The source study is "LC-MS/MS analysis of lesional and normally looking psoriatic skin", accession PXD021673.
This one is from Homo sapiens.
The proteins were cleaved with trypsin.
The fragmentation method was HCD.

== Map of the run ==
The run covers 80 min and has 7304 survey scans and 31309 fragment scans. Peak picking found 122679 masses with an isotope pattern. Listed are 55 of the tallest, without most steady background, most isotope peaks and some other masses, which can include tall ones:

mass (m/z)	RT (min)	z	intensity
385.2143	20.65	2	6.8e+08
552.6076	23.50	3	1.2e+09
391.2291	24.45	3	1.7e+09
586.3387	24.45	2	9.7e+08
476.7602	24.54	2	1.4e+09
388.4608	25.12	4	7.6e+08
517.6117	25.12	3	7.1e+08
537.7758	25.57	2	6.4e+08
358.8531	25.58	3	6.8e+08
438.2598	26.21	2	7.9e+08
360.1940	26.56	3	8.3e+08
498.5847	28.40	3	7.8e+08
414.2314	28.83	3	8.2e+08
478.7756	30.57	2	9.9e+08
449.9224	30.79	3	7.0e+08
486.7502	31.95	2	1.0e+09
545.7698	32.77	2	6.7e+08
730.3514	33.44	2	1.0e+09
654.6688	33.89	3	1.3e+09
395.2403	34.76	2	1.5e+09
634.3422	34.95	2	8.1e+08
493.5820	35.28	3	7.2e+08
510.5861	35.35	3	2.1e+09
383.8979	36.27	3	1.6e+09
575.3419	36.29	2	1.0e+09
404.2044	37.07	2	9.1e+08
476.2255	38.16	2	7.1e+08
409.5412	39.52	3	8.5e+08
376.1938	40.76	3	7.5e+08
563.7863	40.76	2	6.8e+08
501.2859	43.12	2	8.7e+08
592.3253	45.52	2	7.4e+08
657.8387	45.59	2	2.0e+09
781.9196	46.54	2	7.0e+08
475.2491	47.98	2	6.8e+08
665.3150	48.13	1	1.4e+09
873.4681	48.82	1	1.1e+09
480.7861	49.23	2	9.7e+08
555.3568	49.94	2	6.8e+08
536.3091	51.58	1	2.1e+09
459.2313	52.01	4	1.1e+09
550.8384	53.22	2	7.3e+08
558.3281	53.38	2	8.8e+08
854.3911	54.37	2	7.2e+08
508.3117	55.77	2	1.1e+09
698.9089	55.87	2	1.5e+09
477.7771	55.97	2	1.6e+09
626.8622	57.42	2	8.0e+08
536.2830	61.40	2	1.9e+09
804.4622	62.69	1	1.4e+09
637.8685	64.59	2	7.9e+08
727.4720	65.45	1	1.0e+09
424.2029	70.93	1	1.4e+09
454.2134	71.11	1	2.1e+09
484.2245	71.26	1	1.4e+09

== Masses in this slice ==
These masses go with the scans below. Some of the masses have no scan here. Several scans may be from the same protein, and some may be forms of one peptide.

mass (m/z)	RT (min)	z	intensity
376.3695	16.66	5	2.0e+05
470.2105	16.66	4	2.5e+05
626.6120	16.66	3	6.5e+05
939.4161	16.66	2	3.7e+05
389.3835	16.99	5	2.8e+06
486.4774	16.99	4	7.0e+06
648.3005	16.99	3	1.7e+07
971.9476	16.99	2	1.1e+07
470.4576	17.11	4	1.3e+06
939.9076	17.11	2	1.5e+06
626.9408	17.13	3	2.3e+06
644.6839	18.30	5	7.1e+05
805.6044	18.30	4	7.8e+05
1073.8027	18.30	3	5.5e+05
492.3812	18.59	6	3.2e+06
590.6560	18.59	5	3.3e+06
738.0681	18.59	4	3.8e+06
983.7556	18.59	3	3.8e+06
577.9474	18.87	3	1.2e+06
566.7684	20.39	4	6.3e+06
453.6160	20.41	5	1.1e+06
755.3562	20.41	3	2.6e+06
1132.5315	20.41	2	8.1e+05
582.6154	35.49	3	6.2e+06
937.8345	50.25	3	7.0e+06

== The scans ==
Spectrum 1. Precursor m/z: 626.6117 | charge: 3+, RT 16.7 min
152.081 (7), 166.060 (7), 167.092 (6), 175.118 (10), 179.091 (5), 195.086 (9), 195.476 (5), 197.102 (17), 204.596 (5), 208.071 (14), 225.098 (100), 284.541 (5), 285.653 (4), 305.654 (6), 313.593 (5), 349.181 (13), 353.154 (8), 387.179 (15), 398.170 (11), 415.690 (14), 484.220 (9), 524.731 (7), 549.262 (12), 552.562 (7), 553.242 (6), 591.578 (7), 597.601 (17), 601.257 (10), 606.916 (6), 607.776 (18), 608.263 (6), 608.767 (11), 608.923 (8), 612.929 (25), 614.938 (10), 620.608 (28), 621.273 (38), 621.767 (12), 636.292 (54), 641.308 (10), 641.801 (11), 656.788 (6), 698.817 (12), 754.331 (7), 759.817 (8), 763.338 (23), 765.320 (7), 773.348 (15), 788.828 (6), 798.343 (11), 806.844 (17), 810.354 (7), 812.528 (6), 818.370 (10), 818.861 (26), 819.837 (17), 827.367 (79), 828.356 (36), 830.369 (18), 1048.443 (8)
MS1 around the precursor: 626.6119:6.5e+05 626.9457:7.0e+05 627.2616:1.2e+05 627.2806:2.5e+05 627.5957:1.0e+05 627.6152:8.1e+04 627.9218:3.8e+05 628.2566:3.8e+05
Peak annotations:
m/z 175.12: y1
m/z 349.18: y3
m/z 549.26: y5
m/z 636.29: y6
m/z 773.35: y7
m/z 387.18: y7^2
m/z 830.37: y8
m/z 415.69: y8^2
m/z 484.22: y9^2
m/z 641.31: y12^2
m/z 698.82: y13^2
m/z 763.34: y14^2
m/z 827.37: y15^2
m/z 597.60: y16^3
m/z 225.10: b2
m/z 353.15: b3
m/z 1048.44: b9
m/z 524.73: b9^2
m/z 553.24: b10^2
m/z 621.77: b11^2
m/z 765.32: b14^2
m/z 754.33: y14-H2O^2
m/z 818.37: y15-H2O^2
m/z 818.86: y15-NH3^2
m/z 197.10: a2
m/z 620.61: p-H2O^3
m/z 167.09: int. HG-CO
m/z 195.09: int. HG
Suggested sequence: SHQEDRASHGHSAESSR - 99%
Source protein: Filaggrin (FLG, P20930)

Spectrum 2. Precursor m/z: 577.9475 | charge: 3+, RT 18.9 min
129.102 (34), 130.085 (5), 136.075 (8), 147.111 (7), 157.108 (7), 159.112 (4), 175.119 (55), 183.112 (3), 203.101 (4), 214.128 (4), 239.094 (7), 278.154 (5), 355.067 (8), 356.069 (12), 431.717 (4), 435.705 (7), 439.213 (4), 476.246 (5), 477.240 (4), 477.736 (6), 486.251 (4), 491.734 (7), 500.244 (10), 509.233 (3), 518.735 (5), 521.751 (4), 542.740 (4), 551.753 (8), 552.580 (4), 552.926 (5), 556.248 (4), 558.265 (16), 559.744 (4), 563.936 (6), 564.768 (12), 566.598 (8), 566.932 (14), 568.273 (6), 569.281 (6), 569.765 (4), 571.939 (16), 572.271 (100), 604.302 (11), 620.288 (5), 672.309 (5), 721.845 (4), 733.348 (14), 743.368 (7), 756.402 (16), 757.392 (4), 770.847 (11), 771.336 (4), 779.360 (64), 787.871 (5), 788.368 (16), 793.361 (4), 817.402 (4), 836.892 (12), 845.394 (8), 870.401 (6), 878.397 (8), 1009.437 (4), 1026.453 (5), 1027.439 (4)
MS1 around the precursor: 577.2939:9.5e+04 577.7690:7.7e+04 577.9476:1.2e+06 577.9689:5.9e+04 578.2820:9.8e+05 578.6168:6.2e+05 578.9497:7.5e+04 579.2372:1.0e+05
Peak annotations:
m/z 175.12: y1
m/z 476.25: y4
m/z 604.30: y5
m/z 733.35: y6
m/z 870.40: y7
m/z 435.71: y7^2
m/z 788.37: y14^2
m/z 214.13: b2
m/z 278.15: b5^2
m/z 431.72: b8^2
m/z 500.24: b9^2
m/z 564.77: b10^2
m/z 672.31: b12^2
m/z 721.85: b13^2
m/z 779.36: b14^2
m/z 157.11: y1-H2O
m/z 551.75: y9-H2O^2
m/z 845.39: b8-NH3
m/z 491.73: b9-NH3^2
m/z 556.25: b10-NH3^2
m/z 620.29: b11-NH3^2
m/z 770.85: b14-NH3^2
m/z 571.94: p-H2O^3
m/z 572.27: p-NH3^3
m/z 136.08: imm. Y
Suggested sequence: RGGRQGSYHEQSVDR - 99%
Source protein: Filaggrin (FLG, P20930)

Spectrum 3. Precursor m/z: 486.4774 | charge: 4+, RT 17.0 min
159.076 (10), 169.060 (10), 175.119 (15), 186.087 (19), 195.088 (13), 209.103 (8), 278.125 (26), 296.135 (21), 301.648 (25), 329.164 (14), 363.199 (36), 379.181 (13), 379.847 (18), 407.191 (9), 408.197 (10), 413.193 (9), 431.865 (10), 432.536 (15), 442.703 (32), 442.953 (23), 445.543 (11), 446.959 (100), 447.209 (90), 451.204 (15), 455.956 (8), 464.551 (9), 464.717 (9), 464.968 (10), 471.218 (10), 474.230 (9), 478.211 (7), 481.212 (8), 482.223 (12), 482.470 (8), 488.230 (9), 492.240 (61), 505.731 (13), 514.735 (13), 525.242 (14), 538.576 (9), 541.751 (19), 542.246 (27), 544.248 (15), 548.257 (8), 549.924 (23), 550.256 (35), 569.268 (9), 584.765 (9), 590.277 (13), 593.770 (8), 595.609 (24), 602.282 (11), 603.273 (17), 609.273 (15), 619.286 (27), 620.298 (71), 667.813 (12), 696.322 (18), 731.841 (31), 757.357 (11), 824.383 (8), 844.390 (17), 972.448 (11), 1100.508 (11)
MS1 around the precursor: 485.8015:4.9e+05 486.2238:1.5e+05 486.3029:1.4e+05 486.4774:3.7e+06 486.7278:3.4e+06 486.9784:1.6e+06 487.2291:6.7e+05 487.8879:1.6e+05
Peak annotations:
m/z 175.12: y1
m/z 363.20: y3
m/z 492.24: y4
m/z 620.30: y5
m/z 757.36: y6
m/z 379.18: y6^2
m/z 844.39: y7
m/z 972.45: y8
m/z 1100.51: y9
m/z 619.29: y10^2
m/z 413.19: y10^3
m/z 667.81: y11^2
m/z 445.54: y11^3
m/z 696.32: y12^2
m/z 464.55: y12^3
m/z 731.84: y13^2
m/z 488.23: y13^3
m/z 824.38: y15^2
m/z 549.92: y15^3
m/z 595.61: y16^3
m/z 446.96: y16^4
m/z 464.72: y17^4
m/z 159.08: b2
m/z 296.14: b3
m/z 481.21: b5
m/z 609.27: b7
m/z 550.26: b11^2
m/z 593.77: b12^2
m/z 474.23: y4-H2O
m/z 602.28: y5-H2O
m/z 603.27: y5-NH3
m/z 301.65: y5-H2O^2
m/z 478.21: y8-NH3^2
m/z 542.25: y9-NH3^2
m/z 278.13: b3-H2O
m/z 584.77: b12-H2O^2
m/z 482.22: p-NH3^4
m/z 186.09: int. GQ
m/z 195.09: int. HG
m/z 209.10: int. AH
m/z 447.21: y16^4 M+1
m/z 464.97: y17^4 M+1
m/z 482.47: p-NH3^4 M+1
Suggested sequence: SAHGQAGPHQQSHQESTR - 99%
Source protein: Filaggrin (FLG, P20930)

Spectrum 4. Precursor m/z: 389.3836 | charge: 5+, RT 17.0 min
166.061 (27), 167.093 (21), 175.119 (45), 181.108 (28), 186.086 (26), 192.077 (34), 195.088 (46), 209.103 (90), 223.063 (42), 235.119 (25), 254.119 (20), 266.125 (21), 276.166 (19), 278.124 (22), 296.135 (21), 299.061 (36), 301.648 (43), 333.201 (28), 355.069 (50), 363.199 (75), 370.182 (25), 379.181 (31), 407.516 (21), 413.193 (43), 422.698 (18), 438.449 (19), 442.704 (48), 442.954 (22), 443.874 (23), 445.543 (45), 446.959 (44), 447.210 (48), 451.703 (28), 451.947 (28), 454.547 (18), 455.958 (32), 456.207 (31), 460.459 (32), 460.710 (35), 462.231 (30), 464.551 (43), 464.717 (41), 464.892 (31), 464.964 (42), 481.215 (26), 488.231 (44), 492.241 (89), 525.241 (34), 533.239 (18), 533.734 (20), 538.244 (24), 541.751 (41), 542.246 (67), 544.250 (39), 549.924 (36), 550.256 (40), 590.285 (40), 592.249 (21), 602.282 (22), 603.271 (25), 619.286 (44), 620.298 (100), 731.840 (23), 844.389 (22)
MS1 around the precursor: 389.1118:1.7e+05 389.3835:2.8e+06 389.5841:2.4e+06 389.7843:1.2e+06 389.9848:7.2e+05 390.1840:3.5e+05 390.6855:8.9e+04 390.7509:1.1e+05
The same neutral mass as scan 3, in a different charge state and at about the same time. Shared peaks include scan 3's y7, y10^2, y10^3, y11^3, y12^3, y13^2, y13^3 and y15^3.
Peak annotations:
m/z 175.12: y1
m/z 276.17: y2
m/z 363.20: y3
m/z 492.24: y4
m/z 620.30: y5
m/z 379.18: y6^2
m/z 844.39: y7
m/z 422.70: y7^2
m/z 619.29: y10^2
m/z 413.19: y10^3
m/z 445.54: y11^3
m/z 464.55: y12^3
m/z 731.84: y13^2
m/z 488.23: y13^3
m/z 549.92: y15^3
m/z 296.14: b3
m/z 481.22: b5
m/z 550.26: b11^2
m/z 602.28: y5-H2O
m/z 603.27: y5-NH3
m/z 301.65: y5-H2O^2
m/z 542.25: y9-NH3^2
m/z 278.12: b3-H2O
m/z 592.25: b7-NH3
m/z 167.09: int. HG-CO
m/z 181.11: int. AH-CO
m/z 186.09: int. GQ
m/z 195.09: int. HG
m/z 209.10: int. AH
m/z 235.12: int. PH
m/z 266.13: int. HQ
Suggested sequence: SAHGQAGPHQQSHQESTR - 99%
Source protein: Filaggrin (FLG, P20930)

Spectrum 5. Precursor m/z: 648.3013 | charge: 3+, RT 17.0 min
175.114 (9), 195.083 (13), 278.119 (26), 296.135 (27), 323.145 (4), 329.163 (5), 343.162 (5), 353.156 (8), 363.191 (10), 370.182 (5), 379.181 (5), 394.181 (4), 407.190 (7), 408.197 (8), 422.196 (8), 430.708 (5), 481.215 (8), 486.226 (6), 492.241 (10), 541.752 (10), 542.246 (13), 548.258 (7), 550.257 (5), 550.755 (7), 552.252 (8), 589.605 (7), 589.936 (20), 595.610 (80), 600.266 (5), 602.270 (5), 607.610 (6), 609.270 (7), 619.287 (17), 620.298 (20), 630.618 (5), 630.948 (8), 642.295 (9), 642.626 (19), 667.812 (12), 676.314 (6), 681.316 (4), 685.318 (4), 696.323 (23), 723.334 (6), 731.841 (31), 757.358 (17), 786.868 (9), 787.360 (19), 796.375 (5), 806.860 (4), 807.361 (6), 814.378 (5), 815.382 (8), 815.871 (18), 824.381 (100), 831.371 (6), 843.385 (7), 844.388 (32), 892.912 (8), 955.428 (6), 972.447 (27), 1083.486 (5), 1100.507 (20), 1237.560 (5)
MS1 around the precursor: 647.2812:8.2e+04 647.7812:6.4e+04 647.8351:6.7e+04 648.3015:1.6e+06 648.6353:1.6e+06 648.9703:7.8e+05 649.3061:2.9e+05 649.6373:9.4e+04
Same neutral mass as scan 4, in a different charge state and at about the same time. The peaks in common include that scan's b5, b11^2, y4, y5, y6^2, y7, y10^2 and y13^2.
Peak annotations:
m/z 492.24: y4
m/z 620.30: y5
m/z 757.36: y6
m/z 379.18: y6^2
m/z 844.39: y7
m/z 972.45: y8
m/z 1100.51: y9
m/z 550.76: y9^2
m/z 1237.56: y10
m/z 619.29: y10^2
m/z 667.81: y11^2
m/z 696.32: y12^2
m/z 731.84: y13^2
m/z 824.38: y15^2
m/z 892.91: y16^2
m/z 595.61: y16^3
m/z 296.14: b3
m/z 353.16: b4
m/z 481.22: b5
m/z 552.25: b6
m/z 609.27: b7
m/z 843.39: b9
m/z 422.20: b9^2
m/z 486.23: b10^2
m/z 550.26: b11^2
m/z 955.43: y8-NH3
m/z 1083.49: y9-NH3
m/z 542.25: y9-NH3^2
m/z 723.33: y13-NH3^2
m/z 786.87: y14-H2O^2
m/z 787.36: y14-NH3^2
m/z 815.38: y15-H2O^2
m/z 815.87: y15-NH3^2
m/z 642.30: p-H2O^3
m/z 642.63: p-NH3^3
m/z 323.15: int. HGQ
m/z 394.18: int. HQQ
Suggested sequence: SAHGQAGPHQQSHQESTR - 99%
Source protein: Filaggrin (FLG, P20930)

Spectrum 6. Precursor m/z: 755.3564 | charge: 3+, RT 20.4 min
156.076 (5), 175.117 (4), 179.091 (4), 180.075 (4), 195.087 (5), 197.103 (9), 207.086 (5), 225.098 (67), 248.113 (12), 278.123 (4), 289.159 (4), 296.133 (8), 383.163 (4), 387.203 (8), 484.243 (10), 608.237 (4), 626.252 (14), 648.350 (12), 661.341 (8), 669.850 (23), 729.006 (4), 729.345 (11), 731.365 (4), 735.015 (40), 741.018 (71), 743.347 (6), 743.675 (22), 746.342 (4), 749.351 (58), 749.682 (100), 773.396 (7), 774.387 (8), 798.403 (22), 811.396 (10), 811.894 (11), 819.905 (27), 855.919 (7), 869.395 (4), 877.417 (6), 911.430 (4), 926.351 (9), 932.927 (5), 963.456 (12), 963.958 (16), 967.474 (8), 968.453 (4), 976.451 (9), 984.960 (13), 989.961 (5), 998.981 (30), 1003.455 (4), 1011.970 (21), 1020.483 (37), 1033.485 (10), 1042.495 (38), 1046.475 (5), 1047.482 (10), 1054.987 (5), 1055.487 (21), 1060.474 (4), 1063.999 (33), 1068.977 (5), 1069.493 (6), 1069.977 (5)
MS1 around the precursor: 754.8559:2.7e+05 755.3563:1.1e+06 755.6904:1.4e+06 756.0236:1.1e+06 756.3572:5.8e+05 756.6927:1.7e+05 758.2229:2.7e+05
Peak annotations:
m/z 175.12: y1
m/z 289.16: y3
m/z 773.40: y8
m/z 387.20: y8^2
m/z 967.47: y10
m/z 484.24: y10^2
m/z 669.85: y13^2
m/z 819.91: y16^2
m/z 877.42: y17^2
m/z 984.96: y19^2
m/z 1020.48: y20^2
m/z 1064.00: y21^2
m/z 225.10: b2
m/z 296.13: b3
m/z 383.16: b4
m/z 626.25: b6
m/z 926.35: b9
m/z 661.34: y13-NH3^2
m/z 811.40: y16-NH3^2
m/z 932.93: y18-NH3^2
m/z 976.45: y19-NH3^2
m/z 1011.97: y20-NH3^2
m/z 1054.99: y21-H2O^2
m/z 1055.49: y21-NH3^2
m/z 207.09: b2-H2O
m/z 278.12: b3-H2O
m/z 608.24: b6-H2O
m/z 197.10: a2
m/z 749.35: p-H2O^3
m/z 749.68: p-NH3^3
m/z 195.09: int. GH
m/z 811.89: y16-NH3^2 M+1
Suggested sequence: HSASQDGQDTIR[Deamidated]GHPGSSRGGR - 85% or none of these - 15%
Source protein: Filaggrin (FLG, P20930)

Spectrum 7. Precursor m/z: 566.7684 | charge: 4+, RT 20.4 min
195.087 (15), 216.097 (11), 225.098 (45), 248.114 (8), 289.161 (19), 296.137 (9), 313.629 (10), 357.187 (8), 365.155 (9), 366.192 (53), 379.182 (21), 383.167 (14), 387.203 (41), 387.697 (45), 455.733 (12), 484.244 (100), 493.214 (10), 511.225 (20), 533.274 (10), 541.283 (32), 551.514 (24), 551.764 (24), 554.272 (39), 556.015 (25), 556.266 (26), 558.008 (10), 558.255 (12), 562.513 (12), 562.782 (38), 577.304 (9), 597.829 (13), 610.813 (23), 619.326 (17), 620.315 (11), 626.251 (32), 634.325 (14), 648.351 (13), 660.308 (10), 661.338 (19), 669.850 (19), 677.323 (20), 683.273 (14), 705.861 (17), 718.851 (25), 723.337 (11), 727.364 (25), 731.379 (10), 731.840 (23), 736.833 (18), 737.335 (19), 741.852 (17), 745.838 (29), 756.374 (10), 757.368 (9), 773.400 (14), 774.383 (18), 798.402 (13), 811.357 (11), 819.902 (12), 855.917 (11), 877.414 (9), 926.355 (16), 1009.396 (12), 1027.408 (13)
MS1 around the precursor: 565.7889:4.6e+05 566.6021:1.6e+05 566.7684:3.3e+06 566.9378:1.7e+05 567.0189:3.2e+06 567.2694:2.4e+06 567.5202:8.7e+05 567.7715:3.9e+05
The same neutral mass as scan 6, in a different charge state and at about the same time. A modification may sit on another residue here, which would move the fragments between the two sites. Shared peaks include that scan's b3, b4, b6, b9, y3, y13^2, y16^2 and y17^2.
Peak annotations:
m/z 289.16: y3
m/z 533.27: y5
m/z 620.32: y6
m/z 677.32: y7
m/z 774.38: y8
m/z 387.70: y8^2
m/z 562.78: y11^2
m/z 619.33: y12^2
m/z 669.85: y13^2
m/z 727.36: y14^2
m/z 819.90: y16^2
m/z 877.41: y17^2
m/z 225.10: b2
m/z 296.14: b3
m/z 383.17: b4
m/z 511.23: b5
m/z 626.25: b6
m/z 313.63: b6^2
m/z 683.27: b7
m/z 926.36: b9
m/z 1027.41: b10
m/z 745.84: b14^2
m/z 660.31: y7-NH3
m/z 756.37: y8-H2O
m/z 379.18: y8-NH3^2
m/z 554.27: y11-NH3^2
m/z 610.81: y12-NH3^2
m/z 661.34: y13-NH3^2
m/z 718.85: y14-NH3^2
m/z 365.16: b4-H2O
m/z 493.21: b5-H2O
m/z 1009.40: b10-H2O
m/z 736.83: b14-H2O^2
m/z 562.51: p-NH3^4
m/z 195.09: int. GH
m/z 216.10: int. SQ
m/z 737.34: b14-H2O^2 M+1
Suggested sequence: HSASQDGQDTIRGHPGSSR[Deamidated]GGR - 65% or HSASQDGQDTIR[Deamidated]GHPGSSRGGR - 20% or HSASQDGQDTIRGHPGSSRGGR[Deamidated] - 5%
The doubt is over which residue is modified.
Source protein: Filaggrin (FLG, P20930)

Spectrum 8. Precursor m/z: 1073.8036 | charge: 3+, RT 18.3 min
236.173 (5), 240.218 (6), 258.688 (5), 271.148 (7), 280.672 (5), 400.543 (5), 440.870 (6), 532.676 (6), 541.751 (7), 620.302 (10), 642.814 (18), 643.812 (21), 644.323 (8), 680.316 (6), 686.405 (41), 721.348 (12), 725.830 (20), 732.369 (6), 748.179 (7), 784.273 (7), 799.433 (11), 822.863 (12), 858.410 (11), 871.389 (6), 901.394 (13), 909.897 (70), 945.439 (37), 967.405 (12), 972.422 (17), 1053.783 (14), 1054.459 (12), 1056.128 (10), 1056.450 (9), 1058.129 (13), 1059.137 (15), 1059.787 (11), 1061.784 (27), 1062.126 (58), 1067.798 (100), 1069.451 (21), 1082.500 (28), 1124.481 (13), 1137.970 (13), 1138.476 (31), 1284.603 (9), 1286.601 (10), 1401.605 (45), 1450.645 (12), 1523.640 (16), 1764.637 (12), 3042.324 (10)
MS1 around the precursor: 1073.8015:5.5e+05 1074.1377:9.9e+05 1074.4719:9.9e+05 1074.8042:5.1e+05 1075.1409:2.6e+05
Peak annotations:
m/z 620.30: y5
m/z 721.35: y6
m/z 858.41: y7
m/z 945.44: y8
m/z 1082.50: y9
m/z 541.75: y9^2
m/z 1450.65: y13
m/z 725.83: y13^2
m/z 822.86: y15^2
m/z 909.90: y17^2
m/z 967.41: y18^2
m/z 1124.48: y21^2
m/z 271.15: b3
m/z 680.32: b7
m/z 972.42: b9
m/z 1286.60: b12
m/z 1401.61: b13
m/z 1069.45: b21^2
m/z 1137.97: b22^2
m/z 901.39: y17-NH3^2
m/z 1067.80: p-H2O^3
m/z 1138.48: b22^2 M+1
Suggested sequence: GGRQGSHYEQSVDSSGHSGSHHSHTTSQER - 90%
Source protein: Filaggrin (FLG, P20930)

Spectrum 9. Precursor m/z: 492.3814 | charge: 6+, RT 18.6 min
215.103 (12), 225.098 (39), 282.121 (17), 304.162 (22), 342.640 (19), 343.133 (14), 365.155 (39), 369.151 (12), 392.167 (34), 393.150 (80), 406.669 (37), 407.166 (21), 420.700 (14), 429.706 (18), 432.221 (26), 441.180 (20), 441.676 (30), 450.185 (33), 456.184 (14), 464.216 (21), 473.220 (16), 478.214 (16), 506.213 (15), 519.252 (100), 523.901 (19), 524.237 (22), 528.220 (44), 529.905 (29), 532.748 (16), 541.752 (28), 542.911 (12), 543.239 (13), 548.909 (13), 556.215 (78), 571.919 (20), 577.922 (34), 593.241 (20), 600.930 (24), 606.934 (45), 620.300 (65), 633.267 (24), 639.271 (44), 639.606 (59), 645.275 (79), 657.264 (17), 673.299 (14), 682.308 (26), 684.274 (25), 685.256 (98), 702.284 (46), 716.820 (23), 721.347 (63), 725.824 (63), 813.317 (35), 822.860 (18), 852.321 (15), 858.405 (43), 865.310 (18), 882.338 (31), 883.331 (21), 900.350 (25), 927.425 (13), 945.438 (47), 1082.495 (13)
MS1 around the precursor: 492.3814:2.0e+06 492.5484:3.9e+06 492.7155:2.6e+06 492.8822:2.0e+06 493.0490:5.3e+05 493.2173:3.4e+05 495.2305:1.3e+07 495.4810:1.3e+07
Compared with scan 8, this peptide measures about 270.14 Da lighter. The peaks in common include that scan's y5, y6, y7, y8, y9, y9^2, y13^2 and y15^2. Moved by the same mass: that scan's b9 to 702.28 (b6 here).
Peak annotations:
m/z 304.16: y2
m/z 432.22: y3
m/z 519.25: y4
m/z 620.30: y5
m/z 721.35: y6
m/z 858.41: y7
m/z 429.71: y7^2
m/z 945.44: y8
m/z 473.22: y8^2
m/z 1082.50: y9
m/z 541.75: y9^2
m/z 682.31: y12^2
m/z 725.82: y13^2
m/z 529.91: y14^3
m/z 822.86: y15^2
m/z 548.91: y15^3
m/z 577.92: y16^3
m/z 606.93: y17^3
m/z 645.28: y18^3
m/z 702.28: b6
m/z 420.70: y7-H2O^2
m/z 927.43: y8-H2O
m/z 464.22: y8-H2O^2
m/z 532.75: y9-H2O^2
m/z 673.30: y12-H2O^2
m/z 716.82: y13-H2O^2
m/z 392.17: b4-H2O
m/z 393.15: b4-NH3
m/z 556.22: b5-NH3
m/z 684.27: b6-H2O
m/z 685.26: b6-NH3
m/z 342.64: b6-H2O^2
m/z 343.13: b6-NH3^2
m/z 813.32: b7-NH3
m/z 406.67: b7-H2O^2
m/z 407.17: b7-NH3^2
m/z 900.35: b8-NH3
m/z 450.19: b8-H2O^2
m/z 215.10: int. VD
m/z 225.10: int. SH
m/z 282.12: int. GSH
m/z 369.15: int. SSGH
Suggested sequence: QGSHYEQSVDSSGHSGSHHSHTTSQER - 99%
Source protein: Filaggrin (FLG, P20930)

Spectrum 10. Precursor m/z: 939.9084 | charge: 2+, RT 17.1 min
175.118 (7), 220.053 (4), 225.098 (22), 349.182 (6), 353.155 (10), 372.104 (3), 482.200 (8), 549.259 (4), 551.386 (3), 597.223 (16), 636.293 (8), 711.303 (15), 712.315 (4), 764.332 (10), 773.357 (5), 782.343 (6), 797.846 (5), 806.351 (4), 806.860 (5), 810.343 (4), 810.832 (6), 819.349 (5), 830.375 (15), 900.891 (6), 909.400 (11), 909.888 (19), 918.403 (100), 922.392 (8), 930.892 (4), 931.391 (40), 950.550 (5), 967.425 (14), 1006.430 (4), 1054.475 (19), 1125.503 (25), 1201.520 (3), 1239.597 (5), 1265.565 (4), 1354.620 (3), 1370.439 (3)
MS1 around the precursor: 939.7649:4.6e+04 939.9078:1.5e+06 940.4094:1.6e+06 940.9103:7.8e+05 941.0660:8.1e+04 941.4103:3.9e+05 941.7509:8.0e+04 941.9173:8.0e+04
Peak annotations:
m/z 175.12: y1
m/z 349.18: y3
m/z 549.26: y5
m/z 636.29: y6
m/z 773.36: y7
m/z 830.38: y8
m/z 967.43: y9
m/z 1054.48: y10
m/z 1125.50: y11
m/z 225.10: b2
m/z 353.16: b3
m/z 482.20: b4
m/z 597.22: b5
m/z 806.35: b7-H2O
m/z 930.89: p-NH3^2
m/z 931.39: p-NH3^2 M+1
Suggested sequence: SHQEDRASHGHSAESSR at M+1 - 90%
Source protein: Filaggrin (FLG, P20930)

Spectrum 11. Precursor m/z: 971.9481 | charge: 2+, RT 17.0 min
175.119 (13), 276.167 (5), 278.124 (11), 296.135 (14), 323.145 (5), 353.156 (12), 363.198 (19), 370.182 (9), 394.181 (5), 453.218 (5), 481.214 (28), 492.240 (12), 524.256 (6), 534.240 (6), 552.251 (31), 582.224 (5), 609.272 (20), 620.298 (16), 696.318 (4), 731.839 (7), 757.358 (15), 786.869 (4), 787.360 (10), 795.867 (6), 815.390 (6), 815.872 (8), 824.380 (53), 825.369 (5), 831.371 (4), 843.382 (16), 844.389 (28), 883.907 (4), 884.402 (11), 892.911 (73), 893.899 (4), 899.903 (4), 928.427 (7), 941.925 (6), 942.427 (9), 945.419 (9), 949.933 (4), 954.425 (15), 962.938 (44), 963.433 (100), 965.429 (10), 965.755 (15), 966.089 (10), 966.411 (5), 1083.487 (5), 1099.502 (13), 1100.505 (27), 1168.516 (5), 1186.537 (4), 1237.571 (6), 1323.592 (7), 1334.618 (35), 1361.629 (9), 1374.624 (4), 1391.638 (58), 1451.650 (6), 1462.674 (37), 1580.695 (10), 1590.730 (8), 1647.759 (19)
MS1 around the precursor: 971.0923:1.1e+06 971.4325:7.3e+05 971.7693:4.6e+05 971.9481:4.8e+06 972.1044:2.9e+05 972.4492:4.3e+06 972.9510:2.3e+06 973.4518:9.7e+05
The same neutral mass as scan 4, at another charge and at about the same time. Recurring here: that scan's b5, y1, y2, y3, y4, y5, y7 and y13^2.
Peak annotations:
m/z 175.12: y1
m/z 276.17: y2
m/z 363.20: y3
m/z 492.24: y4
m/z 620.30: y5
m/z 757.36: y6
m/z 844.39: y7
m/z 1100.51: y9
m/z 1237.57: y10
m/z 1334.62: y11
m/z 1391.64: y12
m/z 696.32: y12^2
m/z 1462.67: y13
m/z 731.84: y13^2
m/z 1590.73: y14
m/z 795.87: y14^2
m/z 1647.76: y15
m/z 824.38: y15^2
m/z 892.91: y16^2
m/z 928.43: y17^2
m/z 296.14: b3
m/z 353.16: b4
m/z 481.21: b5
m/z 552.25: b6
m/z 609.27: b7
m/z 843.38: b9
m/z 1099.50: b11
m/z 1186.54: b12
m/z 1323.59: b13
m/z 1451.65: b14
m/z 1580.70: b15
m/z 1083.49: y9-NH3
m/z 1374.62: y12-NH3
m/z 786.87: y14-H2O^2
m/z 787.36: y14-NH3^2
m/z 815.87: y15-NH3^2
m/z 883.91: y16-H2O^2
m/z 884.40: y16-NH3^2
m/z 278.12: b3-H2O
m/z 534.24: b6-H2O
m/z 825.37: b9-H2O
m/z 1168.52: b12-H2O
m/z 453.22: a5
m/z 524.26: a6
m/z 815.39: a9
m/z 962.94: p-H2O^2
m/z 963.43: p-NH3^2
m/z 323.15: int. HGQ
m/z 394.18: int. HQQ
Suggested sequence: SAHGQAGPHQQSHQESTR - 99%
Source protein: Filaggrin (FLG, P20930)

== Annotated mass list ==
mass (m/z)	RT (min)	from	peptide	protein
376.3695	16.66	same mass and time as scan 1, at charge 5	SHQEDRASHGHSAESSR	FLG
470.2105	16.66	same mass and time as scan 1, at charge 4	SHQEDRASHGHSAESSR	FLG
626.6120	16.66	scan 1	SHQEDRASHGHSAESSR	FLG
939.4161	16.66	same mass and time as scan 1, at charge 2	SHQEDRASHGHSAESSR	FLG
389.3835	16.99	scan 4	SAHGQAGPHQQSHQESTR	FLG
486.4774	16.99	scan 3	SAHGQAGPHQQSHQESTR	FLG
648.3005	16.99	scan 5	SAHGQAGPHQQSHQESTR	FLG
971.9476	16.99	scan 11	SAHGQAGPHQQSHQESTR	FLG
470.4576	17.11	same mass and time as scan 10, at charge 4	SHQEDRASHGHSAESSR at M+1	FLG
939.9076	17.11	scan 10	SHQEDRASHGHSAESSR at M+1	FLG
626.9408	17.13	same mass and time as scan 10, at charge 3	SHQEDRASHGHSAESSR at M+1	FLG
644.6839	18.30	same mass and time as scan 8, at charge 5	GGRQGSHYEQSVDSSGHSGSHHSHTTSQER	FLG
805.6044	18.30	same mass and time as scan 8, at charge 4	GGRQGSHYEQSVDSSGHSGSHHSHTTSQER	FLG
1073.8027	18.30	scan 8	GGRQGSHYEQSVDSSGHSGSHHSHTTSQER	FLG
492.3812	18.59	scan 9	QGSHYEQSVDSSGHSGSHHSHTTSQER	FLG
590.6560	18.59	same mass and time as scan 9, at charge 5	QGSHYEQSVDSSGHSGSHHSHTTSQER	FLG
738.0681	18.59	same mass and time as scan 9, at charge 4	QGSHYEQSVDSSGHSGSHHSHTTSQER	FLG
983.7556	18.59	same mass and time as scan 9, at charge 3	QGSHYEQSVDSSGHSGSHHSHTTSQER	FLG
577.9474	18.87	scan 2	RGGRQGSYHEQSVDR	FLG
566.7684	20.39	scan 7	HSASQDGQDTIRGHPGSSR[Deamidated]GGR (site uncertain)	FLG
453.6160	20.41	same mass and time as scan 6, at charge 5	HSASQDGQDTIR[Deamidated]GHPGSSRGGR	FLG
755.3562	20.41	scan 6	HSASQDGQDTIR[Deamidated]GHPGSSRGGR	FLG
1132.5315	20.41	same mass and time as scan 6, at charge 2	HSASQDGQDTIR[Deamidated]GHPGSSRGGR	FLG
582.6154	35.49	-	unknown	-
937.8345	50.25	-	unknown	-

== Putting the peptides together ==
- Scans 1, 2, 3, 4, 5, 6, 7, 8, 9, 10 and 11: 6 peptides of Filaggrin (FLG, P20930). These scans cover residues 1479-1511, 1635-1651, 1735-1752 and 1822-1851 of its 4061 residues.